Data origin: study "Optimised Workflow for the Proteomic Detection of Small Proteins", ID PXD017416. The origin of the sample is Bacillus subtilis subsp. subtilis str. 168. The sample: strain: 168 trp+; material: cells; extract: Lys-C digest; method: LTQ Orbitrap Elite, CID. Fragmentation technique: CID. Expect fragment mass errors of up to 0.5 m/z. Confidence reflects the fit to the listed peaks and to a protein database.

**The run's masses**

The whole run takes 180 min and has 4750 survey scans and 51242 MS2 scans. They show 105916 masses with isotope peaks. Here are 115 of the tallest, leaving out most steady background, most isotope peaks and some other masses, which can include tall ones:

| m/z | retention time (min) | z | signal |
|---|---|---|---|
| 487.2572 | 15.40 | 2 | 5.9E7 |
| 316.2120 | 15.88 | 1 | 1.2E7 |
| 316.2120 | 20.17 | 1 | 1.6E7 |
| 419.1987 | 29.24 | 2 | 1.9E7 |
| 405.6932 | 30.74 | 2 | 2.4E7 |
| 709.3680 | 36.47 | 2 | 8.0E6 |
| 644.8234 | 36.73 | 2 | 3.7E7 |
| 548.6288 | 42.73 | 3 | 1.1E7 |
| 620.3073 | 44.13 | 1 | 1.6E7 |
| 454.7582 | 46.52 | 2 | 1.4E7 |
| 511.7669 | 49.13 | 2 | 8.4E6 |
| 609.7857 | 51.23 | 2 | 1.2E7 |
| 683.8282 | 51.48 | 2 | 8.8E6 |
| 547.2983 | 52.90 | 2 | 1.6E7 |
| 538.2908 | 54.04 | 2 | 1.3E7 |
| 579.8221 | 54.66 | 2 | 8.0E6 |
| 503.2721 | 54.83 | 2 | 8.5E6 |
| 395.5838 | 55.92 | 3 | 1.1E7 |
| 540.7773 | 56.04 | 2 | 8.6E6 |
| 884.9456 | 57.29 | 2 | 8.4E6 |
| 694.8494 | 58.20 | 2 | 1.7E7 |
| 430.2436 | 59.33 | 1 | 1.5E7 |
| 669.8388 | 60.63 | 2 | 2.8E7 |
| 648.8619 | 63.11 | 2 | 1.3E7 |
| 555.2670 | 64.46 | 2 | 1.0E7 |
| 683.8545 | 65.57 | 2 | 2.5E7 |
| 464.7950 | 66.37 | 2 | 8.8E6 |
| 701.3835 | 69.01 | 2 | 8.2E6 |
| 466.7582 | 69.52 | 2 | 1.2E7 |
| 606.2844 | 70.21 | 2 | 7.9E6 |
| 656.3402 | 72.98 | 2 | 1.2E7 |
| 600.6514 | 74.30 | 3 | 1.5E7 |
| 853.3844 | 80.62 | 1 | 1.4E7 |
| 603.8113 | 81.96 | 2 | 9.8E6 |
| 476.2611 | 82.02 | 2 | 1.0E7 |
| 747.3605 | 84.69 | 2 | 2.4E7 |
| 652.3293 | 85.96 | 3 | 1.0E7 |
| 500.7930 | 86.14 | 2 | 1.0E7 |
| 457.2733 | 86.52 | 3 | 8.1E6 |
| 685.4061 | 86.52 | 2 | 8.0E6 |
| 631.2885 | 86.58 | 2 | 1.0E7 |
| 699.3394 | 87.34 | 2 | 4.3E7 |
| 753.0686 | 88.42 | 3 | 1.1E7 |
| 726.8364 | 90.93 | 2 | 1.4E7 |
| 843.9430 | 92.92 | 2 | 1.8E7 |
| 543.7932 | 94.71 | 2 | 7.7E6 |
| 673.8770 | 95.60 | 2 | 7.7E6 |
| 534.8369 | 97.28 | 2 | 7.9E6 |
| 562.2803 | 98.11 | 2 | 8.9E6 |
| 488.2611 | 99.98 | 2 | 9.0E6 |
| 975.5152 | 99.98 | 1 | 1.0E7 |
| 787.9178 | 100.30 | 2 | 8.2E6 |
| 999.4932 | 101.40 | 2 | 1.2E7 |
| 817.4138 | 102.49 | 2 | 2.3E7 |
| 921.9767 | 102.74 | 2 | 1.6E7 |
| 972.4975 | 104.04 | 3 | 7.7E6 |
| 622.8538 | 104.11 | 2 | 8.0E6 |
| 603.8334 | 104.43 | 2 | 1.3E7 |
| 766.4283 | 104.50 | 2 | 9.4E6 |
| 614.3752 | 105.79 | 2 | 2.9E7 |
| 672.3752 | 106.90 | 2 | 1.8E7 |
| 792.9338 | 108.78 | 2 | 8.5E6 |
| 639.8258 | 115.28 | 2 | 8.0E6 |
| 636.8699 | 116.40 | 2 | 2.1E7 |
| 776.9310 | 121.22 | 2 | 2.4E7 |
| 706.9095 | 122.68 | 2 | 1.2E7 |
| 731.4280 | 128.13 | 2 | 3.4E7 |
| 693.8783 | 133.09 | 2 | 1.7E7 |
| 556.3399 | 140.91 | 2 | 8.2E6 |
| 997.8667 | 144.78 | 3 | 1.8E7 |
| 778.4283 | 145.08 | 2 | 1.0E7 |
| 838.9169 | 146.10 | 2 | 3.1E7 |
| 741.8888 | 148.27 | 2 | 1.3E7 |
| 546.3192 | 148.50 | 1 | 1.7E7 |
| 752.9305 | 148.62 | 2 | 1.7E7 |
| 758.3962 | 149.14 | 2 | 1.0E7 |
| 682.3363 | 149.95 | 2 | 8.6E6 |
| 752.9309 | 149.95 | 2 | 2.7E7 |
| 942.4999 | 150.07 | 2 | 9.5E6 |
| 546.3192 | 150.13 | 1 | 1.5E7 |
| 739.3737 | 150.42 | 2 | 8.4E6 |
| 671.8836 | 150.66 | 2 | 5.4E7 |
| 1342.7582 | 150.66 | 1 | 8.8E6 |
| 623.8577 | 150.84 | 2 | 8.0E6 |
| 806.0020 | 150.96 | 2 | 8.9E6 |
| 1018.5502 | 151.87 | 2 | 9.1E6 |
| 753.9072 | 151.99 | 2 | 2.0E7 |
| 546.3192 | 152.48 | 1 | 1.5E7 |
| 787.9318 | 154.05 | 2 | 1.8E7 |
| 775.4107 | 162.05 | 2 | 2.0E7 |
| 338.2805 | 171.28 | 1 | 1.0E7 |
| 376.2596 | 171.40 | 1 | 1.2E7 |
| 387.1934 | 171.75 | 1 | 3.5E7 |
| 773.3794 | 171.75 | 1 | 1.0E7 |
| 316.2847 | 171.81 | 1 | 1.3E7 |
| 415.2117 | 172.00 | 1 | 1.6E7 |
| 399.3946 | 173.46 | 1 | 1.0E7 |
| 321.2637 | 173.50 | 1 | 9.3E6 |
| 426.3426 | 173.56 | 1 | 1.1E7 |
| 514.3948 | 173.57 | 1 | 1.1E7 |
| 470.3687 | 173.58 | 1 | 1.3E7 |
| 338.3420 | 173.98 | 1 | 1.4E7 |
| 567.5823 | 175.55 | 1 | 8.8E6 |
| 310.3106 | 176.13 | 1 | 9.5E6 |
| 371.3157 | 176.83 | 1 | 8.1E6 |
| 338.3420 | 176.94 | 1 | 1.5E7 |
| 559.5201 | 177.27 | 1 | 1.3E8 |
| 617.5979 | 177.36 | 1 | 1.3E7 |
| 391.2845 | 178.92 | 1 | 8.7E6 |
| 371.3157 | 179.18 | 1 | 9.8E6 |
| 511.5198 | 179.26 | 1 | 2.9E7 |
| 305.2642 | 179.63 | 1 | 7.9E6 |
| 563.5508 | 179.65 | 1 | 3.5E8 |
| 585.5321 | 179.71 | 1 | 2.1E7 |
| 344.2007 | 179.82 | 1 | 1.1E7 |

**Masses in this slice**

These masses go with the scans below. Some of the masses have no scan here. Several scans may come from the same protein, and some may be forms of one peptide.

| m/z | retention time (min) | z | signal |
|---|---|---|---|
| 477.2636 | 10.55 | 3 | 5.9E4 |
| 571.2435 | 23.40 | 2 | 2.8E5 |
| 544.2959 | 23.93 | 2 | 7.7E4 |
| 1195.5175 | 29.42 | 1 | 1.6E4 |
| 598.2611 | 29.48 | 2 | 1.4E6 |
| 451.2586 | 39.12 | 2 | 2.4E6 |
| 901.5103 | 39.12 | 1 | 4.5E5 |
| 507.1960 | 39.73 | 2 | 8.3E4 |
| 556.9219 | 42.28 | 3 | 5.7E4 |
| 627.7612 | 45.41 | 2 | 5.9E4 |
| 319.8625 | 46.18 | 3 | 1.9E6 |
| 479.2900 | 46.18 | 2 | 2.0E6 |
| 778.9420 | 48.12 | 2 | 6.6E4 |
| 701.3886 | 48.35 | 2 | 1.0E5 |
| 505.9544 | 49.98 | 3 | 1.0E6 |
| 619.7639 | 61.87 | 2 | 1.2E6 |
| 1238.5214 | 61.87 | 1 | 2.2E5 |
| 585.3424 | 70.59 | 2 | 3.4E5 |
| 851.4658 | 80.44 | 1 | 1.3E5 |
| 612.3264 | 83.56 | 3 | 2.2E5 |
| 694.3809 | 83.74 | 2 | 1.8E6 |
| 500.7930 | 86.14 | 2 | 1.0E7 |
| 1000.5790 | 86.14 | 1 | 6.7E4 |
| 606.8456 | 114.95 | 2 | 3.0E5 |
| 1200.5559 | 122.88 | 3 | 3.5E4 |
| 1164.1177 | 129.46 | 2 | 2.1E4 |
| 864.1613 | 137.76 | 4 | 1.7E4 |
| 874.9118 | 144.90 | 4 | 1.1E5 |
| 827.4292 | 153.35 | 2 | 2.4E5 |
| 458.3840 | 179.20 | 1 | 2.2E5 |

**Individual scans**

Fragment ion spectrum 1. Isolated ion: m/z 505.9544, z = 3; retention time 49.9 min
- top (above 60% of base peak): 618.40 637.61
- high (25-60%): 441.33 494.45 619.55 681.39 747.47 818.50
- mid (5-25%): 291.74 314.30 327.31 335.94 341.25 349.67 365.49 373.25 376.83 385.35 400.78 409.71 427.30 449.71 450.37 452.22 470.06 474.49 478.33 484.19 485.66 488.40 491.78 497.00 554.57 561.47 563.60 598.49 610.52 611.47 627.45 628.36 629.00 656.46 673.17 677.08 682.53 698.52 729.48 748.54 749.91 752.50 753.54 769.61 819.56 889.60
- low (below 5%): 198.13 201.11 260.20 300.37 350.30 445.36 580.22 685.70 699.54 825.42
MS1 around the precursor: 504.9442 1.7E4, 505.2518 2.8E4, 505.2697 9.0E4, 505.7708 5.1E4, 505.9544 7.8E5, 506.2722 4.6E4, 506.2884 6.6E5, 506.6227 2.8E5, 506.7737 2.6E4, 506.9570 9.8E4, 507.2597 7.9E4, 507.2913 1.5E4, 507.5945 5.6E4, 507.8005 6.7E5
Rank 1: [Carbamyl]-KADRIAAEGSTLIK - favoured, 65% or K[Carbamyl]ADRIAAEGSTLIK - outside chance, 25%
The peaks do not settle the modification site.
Source protein: Elongation factor Ts (tsf, P80700)
Identified fragments (top candidate): 260.20 is y2, 314.30 is b5^2, 341.25 is b3-17, 349.67 is b6^2, 385.35 is b7^2, 409.71 is y8^2, 445.36 is y9^2, 449.71 is b8^2, 474.49 is y4, 478.33 is b9^2, 561.47 is y5, 563.60 is b11-18^2, 618.40 is y6, 619.55 is y6 13C, 627.45 is b5, 629.00 is b12^2, 637.61 is y12^2, 673.17 is y13^2, 681.39 is b6-17, 682.53 is b6-17 13C, 698.52 is b6, 699.54 is b6 13C, 729.48 is y7-18, 747.47 is y7, 748.54 is y7 13C, 752.50 is b7-17, 753.54 is b7-17 13C, 769.61 is b7, 818.50 is y8, 819.56 is y8 13C, 889.60 is y9

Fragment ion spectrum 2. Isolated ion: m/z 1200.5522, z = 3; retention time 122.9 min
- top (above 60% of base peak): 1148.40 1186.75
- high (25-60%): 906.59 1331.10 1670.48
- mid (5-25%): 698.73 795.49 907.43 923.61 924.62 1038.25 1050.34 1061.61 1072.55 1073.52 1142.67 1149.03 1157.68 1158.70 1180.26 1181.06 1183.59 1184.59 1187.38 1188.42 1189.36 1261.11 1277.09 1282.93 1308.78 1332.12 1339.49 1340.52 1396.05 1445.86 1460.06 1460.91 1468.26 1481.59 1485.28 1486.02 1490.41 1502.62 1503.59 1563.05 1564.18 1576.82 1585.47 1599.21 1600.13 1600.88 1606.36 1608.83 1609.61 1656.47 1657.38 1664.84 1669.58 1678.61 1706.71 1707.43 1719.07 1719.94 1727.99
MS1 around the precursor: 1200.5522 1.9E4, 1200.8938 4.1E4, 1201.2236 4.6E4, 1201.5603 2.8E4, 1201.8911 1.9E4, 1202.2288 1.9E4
Rank 1: [Carbamyl]-DILPQVRTAFGMESAESAEENRSDQESFGEVK - outside chance, 35% or something else - favoured, 65%
Source protein: Uncharacterized protein YpgR (ypgR, P54169), if the peptide is right
Identified fragments: 795.49 is y7, 906.59 is y16^2, 923.61 is y8, 1050.34 is y19^2, 1072.55 is y29^3, 1180.26 is y21^2, 1184.59 is b10, 1308.78 is y24-18^2, 1339.49 is b24^2, 1599.21 is y29-18^2, 1664.84 is y30^2, 1706.71 is y15-18

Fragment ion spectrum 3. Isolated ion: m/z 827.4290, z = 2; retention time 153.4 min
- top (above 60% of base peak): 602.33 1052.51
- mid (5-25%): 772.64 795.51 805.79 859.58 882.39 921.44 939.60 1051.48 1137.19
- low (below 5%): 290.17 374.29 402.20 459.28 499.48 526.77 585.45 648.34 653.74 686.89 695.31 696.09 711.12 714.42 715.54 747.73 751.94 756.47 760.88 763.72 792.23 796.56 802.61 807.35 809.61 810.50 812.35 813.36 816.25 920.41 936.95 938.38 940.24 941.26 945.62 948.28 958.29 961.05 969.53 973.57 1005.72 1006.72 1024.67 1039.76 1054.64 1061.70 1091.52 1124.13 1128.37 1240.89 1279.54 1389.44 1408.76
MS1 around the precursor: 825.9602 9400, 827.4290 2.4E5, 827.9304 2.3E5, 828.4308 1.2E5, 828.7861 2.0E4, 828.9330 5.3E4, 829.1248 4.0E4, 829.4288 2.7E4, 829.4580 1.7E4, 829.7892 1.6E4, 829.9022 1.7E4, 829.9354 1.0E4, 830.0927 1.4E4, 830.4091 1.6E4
Rank 1: [Carbamyl]-VFVQMFSGIPMQVK - probable, 90%
Source protein: Uncharacterized protein YpgR (ypgR, P54169)
Identified fragments: 290.17 is b2, 374.29 is y3, 585.45 is y5-17, 602.33 is y5, 648.34 is b5, 715.54 is y6, 756.47 is y13^2, 772.64 is y7, 795.51 is b6, 796.56 is b6 13C, 859.58 is y8, 882.39 is b7, 921.44 is b8-18, 939.60 is b8, 1006.72 is y9, 1052.51 is b9, 1408.76 is b12

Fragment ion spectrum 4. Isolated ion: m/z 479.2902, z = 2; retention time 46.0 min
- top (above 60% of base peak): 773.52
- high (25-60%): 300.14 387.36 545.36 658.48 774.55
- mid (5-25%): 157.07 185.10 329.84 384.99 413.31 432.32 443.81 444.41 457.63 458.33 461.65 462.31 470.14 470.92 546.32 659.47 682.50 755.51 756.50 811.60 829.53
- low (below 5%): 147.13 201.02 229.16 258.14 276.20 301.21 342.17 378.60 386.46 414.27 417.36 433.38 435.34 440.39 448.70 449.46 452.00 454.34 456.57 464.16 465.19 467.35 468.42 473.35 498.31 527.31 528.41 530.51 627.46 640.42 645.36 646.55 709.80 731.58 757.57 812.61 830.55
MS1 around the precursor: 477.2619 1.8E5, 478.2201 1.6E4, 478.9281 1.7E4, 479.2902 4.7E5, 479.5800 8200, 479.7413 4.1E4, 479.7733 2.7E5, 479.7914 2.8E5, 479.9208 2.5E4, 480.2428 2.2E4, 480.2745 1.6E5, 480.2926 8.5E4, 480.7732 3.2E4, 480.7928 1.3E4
Rank 1: AIDLLREK - secure, 99%
Source protein: Elongation factor Ts (tsf, P80700)
Identified fragments: 157.07 is a2, 185.10 is b2, 258.14 is y2-18, 276.20 is y2, 300.14 is b3, 329.84 is y5^2, 387.36 is y6^2, 413.31 is b4, 432.32 is y3, 433.38 is y3 13C, 443.81 is y7^2, 470.14 is parent-18^2, 527.31 is y4-18, 545.36 is y4, 546.32 is y4 13C, 658.48 is y5, 659.47 is y5 13C, 682.50 is b6, 755.51 is y6-18, 773.52 is y6, 774.55 is y6 13C, 811.60 is b7, 812.61 is b7 13C

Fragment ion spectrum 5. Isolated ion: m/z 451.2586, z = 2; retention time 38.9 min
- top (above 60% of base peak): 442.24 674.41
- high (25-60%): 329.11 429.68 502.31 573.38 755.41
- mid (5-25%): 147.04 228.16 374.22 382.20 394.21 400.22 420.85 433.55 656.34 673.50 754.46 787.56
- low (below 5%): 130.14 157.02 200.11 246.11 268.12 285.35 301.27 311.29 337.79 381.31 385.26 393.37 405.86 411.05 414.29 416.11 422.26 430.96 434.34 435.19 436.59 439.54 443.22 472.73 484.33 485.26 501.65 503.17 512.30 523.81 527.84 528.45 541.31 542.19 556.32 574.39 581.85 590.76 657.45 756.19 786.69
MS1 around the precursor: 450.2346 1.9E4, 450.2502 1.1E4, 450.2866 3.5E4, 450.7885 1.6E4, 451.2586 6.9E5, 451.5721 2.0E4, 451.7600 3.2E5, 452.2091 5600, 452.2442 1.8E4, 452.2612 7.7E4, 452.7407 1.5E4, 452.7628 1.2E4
Rank 1: [Carbamyl]-AITAQQVK - probable, 90%
Source protein: Elongation factor Ts (tsf, P80700)
Identified fragments: 147.04 is y1, 200.11 is a2, 228.16 is b2, 246.11 is y2, 311.29 is b3-18, 329.11 is b3, 337.79 is y6^2, 374.22 is y3, 382.20 is b4-18, 385.26 is y7-18^2, 394.21 is y7^2, 400.22 is b4, 442.24 is parent-18^2, 502.31 is y4, 503.17 is y4 13C, 573.38 is y5, 574.39 is y5 13C, 674.41 is y6, 755.41 is b7, 787.56 is y7

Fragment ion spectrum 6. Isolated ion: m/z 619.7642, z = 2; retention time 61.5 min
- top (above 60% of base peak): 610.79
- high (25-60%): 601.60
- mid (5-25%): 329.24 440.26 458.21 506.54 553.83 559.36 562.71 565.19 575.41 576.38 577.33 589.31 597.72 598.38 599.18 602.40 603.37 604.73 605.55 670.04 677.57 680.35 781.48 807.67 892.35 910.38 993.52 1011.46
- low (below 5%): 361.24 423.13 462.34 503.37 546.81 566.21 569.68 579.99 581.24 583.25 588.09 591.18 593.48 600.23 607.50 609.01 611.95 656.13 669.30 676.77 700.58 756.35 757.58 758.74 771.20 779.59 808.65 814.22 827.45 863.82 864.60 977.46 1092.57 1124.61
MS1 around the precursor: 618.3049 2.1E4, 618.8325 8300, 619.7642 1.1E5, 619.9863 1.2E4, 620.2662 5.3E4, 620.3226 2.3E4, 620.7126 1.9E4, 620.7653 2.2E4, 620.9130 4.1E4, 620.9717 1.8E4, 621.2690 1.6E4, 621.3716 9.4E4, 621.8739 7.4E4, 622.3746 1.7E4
Rank 1: [Carbamyl]-ALTETDGDMDK - probable, 85% or something else - outside chance, 15%
Source protein: Elongation factor Ts (tsf, P80700)
Identified fragments: 329.24 is b3, 440.26 is b4-18, 458.21 is b4, 553.83 is y10-18^2, 559.36 is b5, 562.71 is y10^2, 610.79 is parent-18^2, 680.35 is y6, 781.48 is y7, 892.35 is y8-18, 910.38 is y8, 977.46 is b9, 993.52 is y9-18, 1011.46 is y9, 1092.57 is b10, 1124.61 is y10

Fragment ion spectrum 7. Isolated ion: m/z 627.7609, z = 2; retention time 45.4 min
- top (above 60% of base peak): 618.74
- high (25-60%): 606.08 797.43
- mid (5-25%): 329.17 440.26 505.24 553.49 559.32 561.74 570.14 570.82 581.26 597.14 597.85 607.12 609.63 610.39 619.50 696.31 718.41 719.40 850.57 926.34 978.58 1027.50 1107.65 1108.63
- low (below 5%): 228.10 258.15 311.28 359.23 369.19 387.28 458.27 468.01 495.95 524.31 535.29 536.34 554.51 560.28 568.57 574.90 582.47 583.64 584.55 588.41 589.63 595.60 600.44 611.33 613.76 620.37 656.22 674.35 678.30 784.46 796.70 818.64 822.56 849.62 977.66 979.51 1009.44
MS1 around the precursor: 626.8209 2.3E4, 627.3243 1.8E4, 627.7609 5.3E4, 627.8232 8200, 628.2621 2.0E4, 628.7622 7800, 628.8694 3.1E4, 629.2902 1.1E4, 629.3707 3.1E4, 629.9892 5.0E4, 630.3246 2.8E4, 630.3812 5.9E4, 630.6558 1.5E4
Against scan 6, the neutral mass is about 15.99 Da heavier. Shared peaks include scan 6's b3, b4 and b5. Shifted by that mass, divided by the ion's charge: scan 6's y6 to 696.31, y7 to 797.43, y8 to 926.34, y9 to 1027.50, y10^2 to 570.82.
Rank 1: [Carbamyl]-ALTETDGDM[Oxidation]DK - probable, 85% or something else - outside chance, 15%
Source protein: Elongation factor Ts (tsf, P80700)
Identified fragments: 228.10 is b2, 311.28 is b3-18, 329.17 is b3, 440.26 is b4-18, 458.27 is b4, 524.31 is y4, 559.32 is b5, 560.28 is b5 13C, 570.82 is y10^2, 581.26 is y5, 618.74 is parent-18^2, 674.35 is b6, 678.30 is y6-18, 696.31 is y6, 797.43 is y7, 926.34 is y8, 1009.44 is y9-18, 1027.50 is y9

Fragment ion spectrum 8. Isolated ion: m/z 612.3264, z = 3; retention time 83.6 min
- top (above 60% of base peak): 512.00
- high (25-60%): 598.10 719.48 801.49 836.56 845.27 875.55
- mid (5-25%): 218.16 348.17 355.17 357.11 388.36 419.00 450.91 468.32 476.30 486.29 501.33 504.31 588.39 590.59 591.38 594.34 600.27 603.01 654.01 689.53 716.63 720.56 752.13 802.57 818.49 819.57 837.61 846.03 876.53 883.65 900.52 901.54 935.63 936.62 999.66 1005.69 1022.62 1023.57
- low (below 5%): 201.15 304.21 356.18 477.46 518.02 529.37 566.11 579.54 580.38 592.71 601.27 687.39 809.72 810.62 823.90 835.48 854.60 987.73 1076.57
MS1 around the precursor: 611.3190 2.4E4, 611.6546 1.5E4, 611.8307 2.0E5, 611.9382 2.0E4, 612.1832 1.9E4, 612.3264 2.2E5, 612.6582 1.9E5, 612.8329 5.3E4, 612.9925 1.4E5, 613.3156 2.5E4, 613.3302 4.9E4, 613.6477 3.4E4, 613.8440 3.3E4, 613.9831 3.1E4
Rank 1: [Carbamyl]-LRSEASNVVFERAWK - favoured, 75% or something else - outside chance, 25%
Source protein: Uncharacterized protein YpgR (ypgR, P54169), if the peptide is right
Identified fragments: 450.91 is b8^2, 468.32 is y7^2, 518.02 is y8^2, 529.37 is b4, 600.27 is b5, 601.27 is b5 13C, 654.01 is y11^2, 687.39 is b6, 689.53 is y5, 716.63 is b12^2, 752.13 is b13^2, 801.49 is b7, 802.57 is b7 13C, 818.49 is y6-18, 836.56 is y6, 837.61 is y6 13C, 845.27 is b14^2, 900.52 is b8, 901.54 is b8 13C, 935.63 is y7, 936.62 is y7 13C, 999.66 is b9

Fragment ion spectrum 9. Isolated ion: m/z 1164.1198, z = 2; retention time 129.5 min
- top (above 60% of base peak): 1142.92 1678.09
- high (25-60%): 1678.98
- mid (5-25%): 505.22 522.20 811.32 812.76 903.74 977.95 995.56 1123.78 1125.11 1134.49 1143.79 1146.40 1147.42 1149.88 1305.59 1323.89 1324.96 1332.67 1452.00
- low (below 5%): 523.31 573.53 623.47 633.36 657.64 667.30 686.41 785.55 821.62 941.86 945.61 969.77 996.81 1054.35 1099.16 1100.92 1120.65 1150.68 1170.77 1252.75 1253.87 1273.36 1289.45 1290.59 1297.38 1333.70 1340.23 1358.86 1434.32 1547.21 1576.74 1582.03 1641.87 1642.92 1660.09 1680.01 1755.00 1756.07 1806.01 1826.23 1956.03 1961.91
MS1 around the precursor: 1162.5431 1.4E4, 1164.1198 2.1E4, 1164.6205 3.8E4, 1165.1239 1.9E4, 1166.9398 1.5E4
Rank 1: [Carbamyl]-SNNYKPEQAEGAPLVIAEILK - favoured, 80% or something else - outside chance, 20%
Source protein: Uncharacterized protein YpgR (ypgR, P54169), if the peptide is right
Identified fragments: 505.22 is b4-17, 522.20 is b4, 573.53 is y5, 633.36 is b5-17, 686.41 is y6, 785.55 is y7, 903.74 is y17^2, 995.56 is y9, 1099.16 is y20^2, 1123.78 is y11, 1252.75 is y12, 1253.87 is y12 13C, 1323.89 is y13, 1332.67 is b12, 1333.70 is b12 13C, 1452.00 is y14, 1641.87 is b15, 1642.92 is b15 13C, 1660.09 is y16-18, 1678.09 is y16, 1678.98 is y16 13C, 1755.00 is b16, 1756.07 is b16 13C, 1806.01 is y17

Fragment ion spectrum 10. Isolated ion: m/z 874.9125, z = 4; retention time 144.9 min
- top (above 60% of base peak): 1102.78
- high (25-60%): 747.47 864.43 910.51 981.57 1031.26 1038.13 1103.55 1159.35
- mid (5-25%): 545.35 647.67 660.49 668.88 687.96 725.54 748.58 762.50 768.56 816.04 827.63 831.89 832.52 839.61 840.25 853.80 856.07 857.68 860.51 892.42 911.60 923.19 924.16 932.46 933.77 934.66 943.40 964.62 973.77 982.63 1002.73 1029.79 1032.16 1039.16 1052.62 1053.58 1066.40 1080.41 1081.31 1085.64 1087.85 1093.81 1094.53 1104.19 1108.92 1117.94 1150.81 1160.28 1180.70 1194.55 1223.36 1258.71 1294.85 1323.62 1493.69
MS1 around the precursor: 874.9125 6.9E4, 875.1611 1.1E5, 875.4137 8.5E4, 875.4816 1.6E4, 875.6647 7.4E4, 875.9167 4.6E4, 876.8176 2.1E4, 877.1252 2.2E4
Rank 1: [Carbamyl]-EQGVRFGDFDEIGHDVTEELQAAYSDERLK - favoured, 70% or something else - outside chance, 30%
Source protein: Uncharacterized protein YpgR (ypgR, P54169), if the peptide is right
Identified fragments: 545.35 is y4, 647.67 is y11^2, 660.49 is y5, 668.88 is y17^3, 687.96 is y18^3, 747.47 is y6, 748.58 is y6 13C, 816.04 is b14^2 or b21^3, 856.07 is y22^3, 864.43 is b15-18^2, 892.42 is y7-18, 910.51 is y7, 911.60 is y7 13C, 923.19 is b16^2, 932.46 is b8, 964.62 is b17-18^2 or y8-17, 973.77 is b17^2, 981.57 is y8, 982.63 is y8 13C, 1002.73 is y17^2, 1031.26 is y18^2, 1038.13 is b18^2, 1052.62 is y9, 1053.58 is y9 13C, 1066.40 is y28^3, 1087.85 is y19^2, 1102.78 is b19^2, 1108.92 is y29^3, 1159.35 is b20^2, 1180.70 is y10, 1194.55 is b10, 1223.36 is b21^2, 1258.71 is b22^2, 1323.62 is b11, 1493.69 is b13

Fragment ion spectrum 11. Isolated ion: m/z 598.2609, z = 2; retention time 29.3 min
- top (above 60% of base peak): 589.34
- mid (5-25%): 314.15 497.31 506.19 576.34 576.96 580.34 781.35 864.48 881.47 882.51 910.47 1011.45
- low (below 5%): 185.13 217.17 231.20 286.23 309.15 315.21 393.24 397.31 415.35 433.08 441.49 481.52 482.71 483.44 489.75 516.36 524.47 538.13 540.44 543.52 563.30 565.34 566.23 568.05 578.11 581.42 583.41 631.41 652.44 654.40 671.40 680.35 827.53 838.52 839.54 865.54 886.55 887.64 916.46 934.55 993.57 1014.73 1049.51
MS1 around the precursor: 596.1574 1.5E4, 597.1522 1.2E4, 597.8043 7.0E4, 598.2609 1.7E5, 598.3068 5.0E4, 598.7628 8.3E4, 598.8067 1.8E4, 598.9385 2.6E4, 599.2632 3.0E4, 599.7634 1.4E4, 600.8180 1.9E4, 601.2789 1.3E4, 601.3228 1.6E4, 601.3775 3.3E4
Against scan 6, this peptide measures about 43.01 Da lighter. Recurring here: scan 6's y6, y7, y8 and y9. Shifted by that mass: that scan's b4 to 415.35, b5 to 516.36, b10 to 1049.51.
Rank 1: ALTETDGDMDK - secure, 99%
Source protein: Elongation factor Ts (tsf, P80700)
Identified fragments: 415.35 is b4, 497.31 is y9-18^2, 506.19 is y9^2, 516.36 is b5, 565.34 is y5, 566.23 is y5 13C, 589.34 is parent-18^2, 631.41 is b6, 671.40 is b7-17, 680.35 is y6, 781.35 is y7, 910.47 is y8, 1011.45 is y9, 1049.51 is b10

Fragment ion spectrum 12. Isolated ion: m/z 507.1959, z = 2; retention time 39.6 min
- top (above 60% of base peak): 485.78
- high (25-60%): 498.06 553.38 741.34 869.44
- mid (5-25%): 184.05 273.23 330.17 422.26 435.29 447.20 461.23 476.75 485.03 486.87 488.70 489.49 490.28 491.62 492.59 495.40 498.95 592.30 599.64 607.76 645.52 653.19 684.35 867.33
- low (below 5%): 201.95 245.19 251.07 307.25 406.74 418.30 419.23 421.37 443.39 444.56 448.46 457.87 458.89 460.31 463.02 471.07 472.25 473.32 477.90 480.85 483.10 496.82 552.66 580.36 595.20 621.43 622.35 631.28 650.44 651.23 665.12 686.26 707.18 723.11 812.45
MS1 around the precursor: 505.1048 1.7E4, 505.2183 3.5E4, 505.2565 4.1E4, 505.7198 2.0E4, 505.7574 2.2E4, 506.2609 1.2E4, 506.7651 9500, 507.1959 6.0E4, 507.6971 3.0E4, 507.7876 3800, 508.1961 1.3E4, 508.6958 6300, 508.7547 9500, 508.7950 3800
Rank 1: [Carbamyl]-TGAGMMDC[Carbamidomethyl]K - probable, 90%
Source protein: Elongation factor Ts (tsf, P80700)
Identified fragments: 184.05 is b2-18, 245.19 is a3, 273.23 is b3, 307.25 is y2, 330.17 is b4, 406.74 is y7^2, 422.26 is y3, 435.29 is y8^2, 461.23 is b5, 498.06 is parent-18^2, 553.38 is y4, 592.30 is b6, 684.35 is y5, 741.34 is y6, 812.45 is y7, 867.33 is b8, 869.44 is y8

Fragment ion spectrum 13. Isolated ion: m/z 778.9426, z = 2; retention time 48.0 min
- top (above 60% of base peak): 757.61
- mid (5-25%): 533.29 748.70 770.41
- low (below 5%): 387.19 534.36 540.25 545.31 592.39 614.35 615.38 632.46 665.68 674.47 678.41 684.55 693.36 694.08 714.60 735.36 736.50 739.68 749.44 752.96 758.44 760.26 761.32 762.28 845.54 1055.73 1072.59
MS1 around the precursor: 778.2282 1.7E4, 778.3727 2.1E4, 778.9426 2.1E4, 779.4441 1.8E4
Rank 1: AITAQQVK[Carbamyl]ELREK - outside chance, 30% or [Carbamyl]-AITAQQVKELREK - outside chance, 5% or something else - favoured, 65%
The peaks do not settle the modification site.
Source protein: Elongation factor Ts (tsf, P80700), if the peptide is right
Identified fragments (top candidate): 674.47 is y5

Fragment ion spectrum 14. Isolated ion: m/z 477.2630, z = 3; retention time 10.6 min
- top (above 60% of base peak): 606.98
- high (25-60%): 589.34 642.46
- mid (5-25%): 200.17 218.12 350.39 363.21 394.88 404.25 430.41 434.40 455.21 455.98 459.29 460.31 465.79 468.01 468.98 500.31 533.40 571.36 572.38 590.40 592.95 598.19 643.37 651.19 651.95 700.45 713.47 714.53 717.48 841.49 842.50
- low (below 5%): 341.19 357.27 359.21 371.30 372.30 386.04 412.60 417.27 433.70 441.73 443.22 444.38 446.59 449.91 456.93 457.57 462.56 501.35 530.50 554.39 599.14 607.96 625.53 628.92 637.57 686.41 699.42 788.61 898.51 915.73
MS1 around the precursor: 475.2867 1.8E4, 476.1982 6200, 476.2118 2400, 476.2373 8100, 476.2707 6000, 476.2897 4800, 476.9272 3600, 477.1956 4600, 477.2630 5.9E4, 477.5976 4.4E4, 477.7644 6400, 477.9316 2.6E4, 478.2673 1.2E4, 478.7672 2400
Rank 1: RLTEAAAQGKGEAK - secure, 99%
Source protein: Uncharacterized protein YpgR (ypgR, P54169)
Identified fragments: 200.17 is y2-18, 218.12 is y2, 357.27 is b7^2, 359.21 is y7^2, 371.30 is b3, 394.88 is y8^2, 404.25 is y4, 430.41 is y9^2, 449.91 is b9^2, 465.79 is y10^2, 500.31 is b4, 501.35 is b4 13C, 530.50 is y11^2, 571.36 is b5, 589.34 is y6, 590.40 is y6 13C, 598.19 is b12-18^2 or b12-17^2, 606.98 is b12^2, 637.57 is y13^2, 642.46 is b13^2 or b6, 713.47 is b7, 714.53 is b7 13C, 717.48 is y7, 788.61 is y8, 841.49 is b8, 898.51 is b9

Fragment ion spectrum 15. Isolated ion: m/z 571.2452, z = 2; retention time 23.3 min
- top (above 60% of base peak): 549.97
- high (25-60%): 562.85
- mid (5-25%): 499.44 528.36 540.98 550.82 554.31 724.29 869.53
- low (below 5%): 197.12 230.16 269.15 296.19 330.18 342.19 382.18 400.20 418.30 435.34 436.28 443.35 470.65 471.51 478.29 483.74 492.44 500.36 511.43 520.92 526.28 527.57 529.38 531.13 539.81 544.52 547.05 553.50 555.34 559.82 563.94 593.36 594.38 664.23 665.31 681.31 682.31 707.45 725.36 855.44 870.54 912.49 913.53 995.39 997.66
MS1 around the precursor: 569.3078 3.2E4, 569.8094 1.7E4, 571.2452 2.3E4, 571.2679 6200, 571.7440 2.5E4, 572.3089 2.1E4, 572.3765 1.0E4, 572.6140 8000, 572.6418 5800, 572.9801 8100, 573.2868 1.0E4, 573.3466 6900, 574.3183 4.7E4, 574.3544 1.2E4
Rank 1: TGAGMMDC[Carbamidomethyl]K[Carbamyl]K - probable, 85% or something else - outside chance, 15%
Source protein: Elongation factor Ts (tsf, P80700)
Identified fragments: 400.20 is b5-18, 418.30 is b5, 478.29 is y3, 492.44 is y8^2, 531.13 is b6-18, 593.36 is y4, 594.38 is y4 13C, 664.23 is b7, 665.31 is b7 13C, 724.29 is y5, 725.36 is y5 13C, 912.49 is y7, 913.53 is y7 13C

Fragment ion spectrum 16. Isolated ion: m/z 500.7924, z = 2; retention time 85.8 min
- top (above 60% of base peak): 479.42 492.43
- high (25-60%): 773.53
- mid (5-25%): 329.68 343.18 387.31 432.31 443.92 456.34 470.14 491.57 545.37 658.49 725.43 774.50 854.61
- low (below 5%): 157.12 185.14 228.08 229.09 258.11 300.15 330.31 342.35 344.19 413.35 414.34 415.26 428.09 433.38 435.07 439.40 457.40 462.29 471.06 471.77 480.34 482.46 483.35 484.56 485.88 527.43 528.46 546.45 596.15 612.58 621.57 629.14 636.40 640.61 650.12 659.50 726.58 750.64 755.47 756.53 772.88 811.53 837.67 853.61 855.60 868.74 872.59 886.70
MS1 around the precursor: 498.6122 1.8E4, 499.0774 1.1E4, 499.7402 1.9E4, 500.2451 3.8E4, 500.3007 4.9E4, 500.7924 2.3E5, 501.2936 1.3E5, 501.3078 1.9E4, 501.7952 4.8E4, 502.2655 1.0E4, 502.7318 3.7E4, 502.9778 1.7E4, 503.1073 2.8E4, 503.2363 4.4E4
Relative to scan 4, this peptide measures about 43.00 Da heavier. Recurring here: scan 4's y3, y4, y5, y5^2, y6, y6^2 and y7^2. Shifted by that mass: scan 4's b2 to 228.08, b3 to 343.18, b4 to 456.34, b6 to 725.43, b7 to 854.61.
Rank 1: [Carbamyl]-AIDLLREK - probable, 90%
Source protein: Elongation factor Ts (tsf, P80700)
Identified fragments: 228.08 is b2, 329.68 is y5^2, 343.18 is b3, 387.31 is y6^2, 414.34 is y3-18, 432.31 is y3, 433.38 is y3 13C, 443.92 is y7^2, 456.34 is b4, 491.57 is parent-18^2, 527.43 is y4-18, 545.37 is y4, 546.45 is y4 13C, 658.49 is y5, 659.50 is y5 13C, 725.43 is b6, 726.58 is b6 13C, 755.47 is y6-18, 773.53 is y6, 774.50 is y6 13C, 854.61 is b7, 855.60 is b7 13C, 886.70 is y7

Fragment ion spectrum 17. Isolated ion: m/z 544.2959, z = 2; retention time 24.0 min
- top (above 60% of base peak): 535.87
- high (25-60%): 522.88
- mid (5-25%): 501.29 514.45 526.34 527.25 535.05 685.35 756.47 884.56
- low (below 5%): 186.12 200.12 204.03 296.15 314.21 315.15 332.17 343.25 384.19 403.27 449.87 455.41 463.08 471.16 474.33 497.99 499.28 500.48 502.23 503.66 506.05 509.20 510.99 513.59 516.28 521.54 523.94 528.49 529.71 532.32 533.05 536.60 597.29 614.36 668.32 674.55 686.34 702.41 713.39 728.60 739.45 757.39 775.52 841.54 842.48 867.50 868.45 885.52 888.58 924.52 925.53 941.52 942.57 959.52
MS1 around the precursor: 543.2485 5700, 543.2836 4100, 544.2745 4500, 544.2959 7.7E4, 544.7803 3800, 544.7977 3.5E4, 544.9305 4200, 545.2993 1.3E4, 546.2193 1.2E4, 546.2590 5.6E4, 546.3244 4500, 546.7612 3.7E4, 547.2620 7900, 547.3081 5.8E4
Rank 1: [Carbamyl]-RLTEAAAQGK - probable, 90%
Source protein: Uncharacterized protein YpgR (ypgR, P54169)
Identified fragments: 204.03 is y2, 314.21 is y3-18, 315.15 is y3-17, 332.17 is y3, 403.27 is y4, 474.33 is y5, 526.34 is b4-17, 527.25 is y6-18, 535.05 is parent-18^2, 614.36 is b5, 668.32 is b6-17, 685.35 is b6, 686.34 is b6 13C, 739.45 is b7-17, 756.47 is b7, 867.50 is b8-17, 868.45 is b8-17 13C, 884.56 is b8, 885.52 is b8 13C, 924.52 is b9-17, 925.53 is b9-17 13C, 941.52 is b9, 942.57 is b9 13C

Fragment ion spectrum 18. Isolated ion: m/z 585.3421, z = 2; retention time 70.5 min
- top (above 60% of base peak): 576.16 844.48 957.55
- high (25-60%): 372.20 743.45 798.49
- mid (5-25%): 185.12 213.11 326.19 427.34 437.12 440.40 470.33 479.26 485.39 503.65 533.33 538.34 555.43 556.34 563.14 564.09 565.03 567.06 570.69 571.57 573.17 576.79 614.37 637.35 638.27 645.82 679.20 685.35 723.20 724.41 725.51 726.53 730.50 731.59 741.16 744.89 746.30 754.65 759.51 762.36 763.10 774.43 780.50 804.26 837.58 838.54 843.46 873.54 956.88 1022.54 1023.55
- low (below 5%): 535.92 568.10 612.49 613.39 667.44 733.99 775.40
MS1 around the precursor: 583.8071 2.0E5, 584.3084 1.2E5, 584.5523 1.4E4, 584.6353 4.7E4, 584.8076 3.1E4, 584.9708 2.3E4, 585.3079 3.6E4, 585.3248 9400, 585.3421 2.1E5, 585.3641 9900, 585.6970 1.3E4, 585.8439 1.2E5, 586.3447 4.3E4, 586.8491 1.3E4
Rank 1: VILTEELPAGK - secure, 99%
Source protein: Uncharacterized protein YpgR (ypgR, P54169)
Identified fragments: 185.12 is a2, 213.11 is b2, 326.19 is b3, 372.20 is y4, 427.34 is b4, 479.26 is y9^2, 485.39 is y5, 535.92 is y10^2, 538.34 is b5-18, 556.34 is b5, 576.16 is parent-18^2, 614.37 is y6, 667.44 is b6-18, 685.35 is b6, 743.45 is y7, 780.50 is b7-18, 798.49 is b7, 844.48 is y8, 957.55 is y9, 1023.55 is b10

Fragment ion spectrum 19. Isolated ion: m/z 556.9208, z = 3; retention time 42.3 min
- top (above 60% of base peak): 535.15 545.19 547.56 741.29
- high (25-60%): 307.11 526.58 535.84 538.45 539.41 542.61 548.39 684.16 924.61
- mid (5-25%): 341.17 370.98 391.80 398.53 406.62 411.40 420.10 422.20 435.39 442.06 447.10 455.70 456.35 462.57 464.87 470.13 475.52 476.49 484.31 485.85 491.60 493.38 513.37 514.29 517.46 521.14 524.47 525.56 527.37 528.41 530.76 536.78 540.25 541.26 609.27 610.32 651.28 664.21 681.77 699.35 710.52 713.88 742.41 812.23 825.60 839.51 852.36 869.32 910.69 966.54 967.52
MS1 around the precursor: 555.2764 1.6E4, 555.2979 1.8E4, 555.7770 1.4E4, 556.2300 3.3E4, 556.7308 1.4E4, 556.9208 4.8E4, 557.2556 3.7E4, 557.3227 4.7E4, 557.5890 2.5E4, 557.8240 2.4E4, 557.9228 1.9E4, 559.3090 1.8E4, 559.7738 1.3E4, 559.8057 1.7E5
Relative to scan 12, this peptide measures about 655.36 Da heavier. Shared peaks include scan 12's y2, y3, y5, y6, y7, y7^2, y8 and y8^2.
Rank 1: ELREK[Carbamyl]TGAGMMDC[Carbamidomethyl]K - favoured, 75% or something else - outside chance, 25%
Source protein: Elongation factor Ts (tsf, P80700), if the peptide is right
Identified fragments: 307.11 is y2, 406.62 is y7^2, 422.20 is y3, 435.39 is y8^2, 464.87 is b8^2, 485.85 is y9^2, 493.38 is b9^2, 681.77 is b12^2, 684.16 is y5, 699.35 is b5, 713.88 is y12^2, 741.29 is y6, 742.41 is y6 13C, 812.23 is y7, 869.32 is y8

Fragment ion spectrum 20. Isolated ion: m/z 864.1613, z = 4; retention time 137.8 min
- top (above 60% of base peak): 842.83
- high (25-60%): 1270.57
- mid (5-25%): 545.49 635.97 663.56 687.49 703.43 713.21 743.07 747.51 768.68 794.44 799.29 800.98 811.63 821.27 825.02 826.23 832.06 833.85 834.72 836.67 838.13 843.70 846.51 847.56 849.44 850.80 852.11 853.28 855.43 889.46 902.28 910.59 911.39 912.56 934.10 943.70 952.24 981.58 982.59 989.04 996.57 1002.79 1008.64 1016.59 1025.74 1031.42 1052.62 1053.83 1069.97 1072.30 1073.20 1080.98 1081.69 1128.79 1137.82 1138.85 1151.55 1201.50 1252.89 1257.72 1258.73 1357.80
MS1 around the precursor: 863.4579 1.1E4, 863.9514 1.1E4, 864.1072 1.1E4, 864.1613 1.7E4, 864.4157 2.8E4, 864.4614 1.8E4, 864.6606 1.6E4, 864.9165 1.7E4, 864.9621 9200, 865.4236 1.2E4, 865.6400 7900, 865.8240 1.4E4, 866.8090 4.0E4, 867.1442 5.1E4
Rank 1: EQGVRFGDFDEIGHDVTEELQAAYSDERLK - secure, 99%
Source protein: Uncharacterized protein YpgR (ypgR, P54169)
Identified fragments: 545.49 is y4, 747.51 is y6, 842.83 is b15-18^2 or b23-18^3, 852.11 is b15^2, 889.46 is b8, 910.59 is y7, 911.39 is y7 13C, 934.10 is y16^2, 952.24 is b17^2, 981.58 is y8, 982.59 is y8 13C, 1002.79 is y17^2, 1016.59 is b18^2, 1031.42 is y18^2, 1052.62 is y9, 1072.30 is b19-18^2, 1080.98 is b19^2, 1137.82 is b20^2, 1151.55 is b10

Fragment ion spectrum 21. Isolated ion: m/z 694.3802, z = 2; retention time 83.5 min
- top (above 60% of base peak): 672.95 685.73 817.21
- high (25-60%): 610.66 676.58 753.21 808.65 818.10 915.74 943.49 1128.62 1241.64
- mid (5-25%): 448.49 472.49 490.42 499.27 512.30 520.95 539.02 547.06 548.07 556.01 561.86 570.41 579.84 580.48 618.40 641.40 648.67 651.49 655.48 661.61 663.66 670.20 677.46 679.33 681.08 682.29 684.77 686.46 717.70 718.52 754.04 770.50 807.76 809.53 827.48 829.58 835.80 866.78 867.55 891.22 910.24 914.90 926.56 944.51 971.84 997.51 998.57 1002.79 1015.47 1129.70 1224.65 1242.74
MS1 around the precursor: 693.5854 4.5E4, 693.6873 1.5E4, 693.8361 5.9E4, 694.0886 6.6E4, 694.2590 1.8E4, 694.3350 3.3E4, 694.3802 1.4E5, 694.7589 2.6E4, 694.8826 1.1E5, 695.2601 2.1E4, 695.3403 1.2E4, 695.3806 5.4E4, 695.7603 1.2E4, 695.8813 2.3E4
Rank 1: [Carbamyl]-ADRIAAEGSTLIK - uncertain, 45% or something else - uncertain, 55%
Source protein: Elongation factor Ts (tsf, P80700), if the peptide is right
Identified fragments: 499.27 is b4, 570.41 is b5, 579.84 is y11^2, 618.40 is y6, 641.40 is b6, 685.73 is parent-18^2, 770.50 is b7, 827.48 is b8, 997.51 is b10-18, 1002.79 is y10, 1015.47 is b10, 1128.62 is b11, 1129.70 is b11 13C, 1224.65 is b12-17, 1241.64 is b12, 1242.74 is b12 13C

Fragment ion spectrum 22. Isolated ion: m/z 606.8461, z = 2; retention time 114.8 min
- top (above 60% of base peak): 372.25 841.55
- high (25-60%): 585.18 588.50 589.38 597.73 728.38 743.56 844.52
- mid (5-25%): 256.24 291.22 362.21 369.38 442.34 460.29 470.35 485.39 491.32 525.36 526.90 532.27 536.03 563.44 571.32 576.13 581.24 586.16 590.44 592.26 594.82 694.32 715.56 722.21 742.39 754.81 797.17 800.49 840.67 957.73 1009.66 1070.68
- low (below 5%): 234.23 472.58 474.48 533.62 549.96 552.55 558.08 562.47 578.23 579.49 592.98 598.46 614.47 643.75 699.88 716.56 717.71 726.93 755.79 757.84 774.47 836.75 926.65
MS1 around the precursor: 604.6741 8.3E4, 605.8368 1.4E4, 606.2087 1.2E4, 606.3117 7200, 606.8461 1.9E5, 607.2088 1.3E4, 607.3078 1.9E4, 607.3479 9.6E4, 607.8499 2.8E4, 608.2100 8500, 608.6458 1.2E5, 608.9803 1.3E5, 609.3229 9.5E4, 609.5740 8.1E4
Relative to scan 18, the neutral mass is about 43.01 Da heavier. Recurring here: scan 18's y4, y5, y6, y7, y8, y9 and y10^2. Shifted by that mass: scan 18's b2 to 256.24, b3 to 369.38, b4 to 470.35, b6 to 728.38, b7 to 841.55.
Rank 1: [Carbamyl]-VILTEELPAGK - probable, 90%
Source protein: Uncharacterized protein YpgR (ypgR, P54169)
Identified fragments: 256.24 is b2, 369.38 is b3, 372.25 is y4, 442.34 is a4, 470.35 is b4, 485.39 is y5, 526.90 is y10-18^2, 536.03 is y10^2, 597.73 is parent-18^2, 614.47 is y6, 728.38 is b6, 743.56 is y7, 841.55 is b7, 844.52 is y8, 957.73 is y9, 1009.66 is b9, 1070.68 is y10

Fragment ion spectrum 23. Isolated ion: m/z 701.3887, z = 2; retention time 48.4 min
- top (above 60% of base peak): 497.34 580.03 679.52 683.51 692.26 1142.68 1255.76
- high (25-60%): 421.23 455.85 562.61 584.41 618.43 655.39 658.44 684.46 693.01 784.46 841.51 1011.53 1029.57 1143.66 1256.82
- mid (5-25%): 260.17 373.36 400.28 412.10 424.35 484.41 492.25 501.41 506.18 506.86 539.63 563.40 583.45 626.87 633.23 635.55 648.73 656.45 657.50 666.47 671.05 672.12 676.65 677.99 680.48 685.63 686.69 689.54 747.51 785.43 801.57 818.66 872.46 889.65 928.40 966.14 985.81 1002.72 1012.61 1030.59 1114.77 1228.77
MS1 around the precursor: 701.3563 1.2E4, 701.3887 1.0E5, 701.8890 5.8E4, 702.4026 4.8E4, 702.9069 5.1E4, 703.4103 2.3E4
Rank 1: [Carbamidomethyl]-ADRIAAEGSTLIK - uncertain, 60% or AD[Carbamidomethyl]RIAAEGSTLIK - outside chance, 5% or something else - outside chance, 35%
The peaks do not settle the modification site.
Source protein: Elongation factor Ts (tsf, P80700), if the peptide is right
Identified fragments (top candidate): 260.17 is y2, 373.36 is y3, 400.28 is b3, 580.03 is y11^2, 584.41 is b5, 618.43 is y6, 655.39 is b6, 656.45 is b6 13C, 692.26 is parent-18^2, 747.51 is y7, 784.46 is b7, 785.43 is b7 13C, 801.57 is y8-17, 818.66 is y8, 841.51 is b8, 889.65 is y9, 928.40 is b9, 1002.72 is y10, 1011.53 is b10-18, 1012.61 is b10-18 13C, 1029.57 is b10, 1030.59 is b10 13C, 1142.68 is b11, 1143.66 is b11 13C, 1255.76 is b12, 1256.82 is b12 13C

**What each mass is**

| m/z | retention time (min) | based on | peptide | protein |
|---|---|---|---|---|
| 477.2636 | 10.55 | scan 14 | RLTEAAAQGKGEAK | ypgR |
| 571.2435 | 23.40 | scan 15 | TGAGMMDC[Carbamidomethyl]K[Carbamyl]K | tsf |
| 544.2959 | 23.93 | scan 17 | [Carbamyl]-RLTEAAAQGK | ypgR |
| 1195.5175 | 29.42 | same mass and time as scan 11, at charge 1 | ALTETDGDMDK | tsf |
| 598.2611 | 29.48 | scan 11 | ALTETDGDMDK | tsf |
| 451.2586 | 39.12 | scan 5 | [Carbamyl]-AITAQQVK | tsf |
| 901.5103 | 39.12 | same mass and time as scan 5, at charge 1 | [Carbamyl]-AITAQQVK | tsf |
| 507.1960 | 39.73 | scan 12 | [Carbamyl]-TGAGMMDC[Carbamidomethyl]K | tsf |
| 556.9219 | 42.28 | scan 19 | ELREK[Carbamyl]TGAGMMDC[Carbamidomethyl]K (uncertain) | tsf, if the peptide is right |
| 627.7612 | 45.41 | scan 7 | [Carbamyl]-ALTETDGDM[Oxidation]DK | tsf |
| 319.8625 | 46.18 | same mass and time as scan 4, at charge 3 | AIDLLREK | tsf |
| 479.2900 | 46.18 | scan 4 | AIDLLREK | tsf |
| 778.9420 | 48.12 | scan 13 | AITAQQVK[Carbamyl]ELREK (only a guess) | tsf, if the peptide is right |
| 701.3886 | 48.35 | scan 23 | [Carbamidomethyl]-ADRIAAEGSTLIK (uncertain) | tsf, if the peptide is right |
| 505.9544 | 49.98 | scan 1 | [Carbamyl]-KADRIAAEGSTLIK (site uncertain) | tsf |
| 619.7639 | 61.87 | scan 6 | [Carbamyl]-ALTETDGDMDK | tsf |
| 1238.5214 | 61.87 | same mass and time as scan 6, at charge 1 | [Carbamyl]-ALTETDGDMDK | tsf |
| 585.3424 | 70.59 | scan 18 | VILTEELPAGK | ypgR |
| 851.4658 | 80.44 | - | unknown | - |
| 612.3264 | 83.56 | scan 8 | [Carbamyl]-LRSEASNVVFERAWK (uncertain) | ypgR, if the peptide is right |
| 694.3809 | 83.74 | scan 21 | [Carbamyl]-ADRIAAEGSTLIK (only a guess) | tsf, if the peptide is right |
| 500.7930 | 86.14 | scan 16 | [Carbamyl]-AIDLLREK | tsf |
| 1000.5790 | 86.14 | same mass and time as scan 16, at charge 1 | [Carbamyl]-AIDLLREK | tsf |
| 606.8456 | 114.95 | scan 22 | [Carbamyl]-VILTEELPAGK | ypgR |
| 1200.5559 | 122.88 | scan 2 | [Carbamyl]-DILPQVRTAFGMESAESAEENRSDQESFGEVK (only a guess) | ypgR, if the peptide is right |
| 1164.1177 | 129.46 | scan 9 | [Carbamyl]-SNNYKPEQAEGAPLVIAEILK (uncertain) | ypgR, if the peptide is right |
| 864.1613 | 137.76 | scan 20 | EQGVRFGDFDEIGHDVTEELQAAYSDERLK | ypgR |
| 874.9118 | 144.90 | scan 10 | [Carbamyl]-EQGVRFGDFDEIGHDVTEELQAAYSDERLK (uncertain) | ypgR, if the peptide is right |
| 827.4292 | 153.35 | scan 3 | [Carbamyl]-VFVQMFSGIPMQVK | ypgR |
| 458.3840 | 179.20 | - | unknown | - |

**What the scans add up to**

- Scans 1, 4, 5, 6, 7, 11, 12, 15 and 16: 6 peptides of Elongation factor Ts (tsf, P80700). These scans cover residues 2-9, 15-43 and 51-64 of its 293 residues. Scans 13, 19, 21 and 23 may belong here too.
- Scans 3, 14, 17, 18, 20 and 22: 5 peptides of Uncharacterized protein YpgR (ypgR, P54169). These scans cover residues 17-27, 106-119 and 157-200 of its 377 residues. Scans 2, 8, 9 and 10 may belong here too.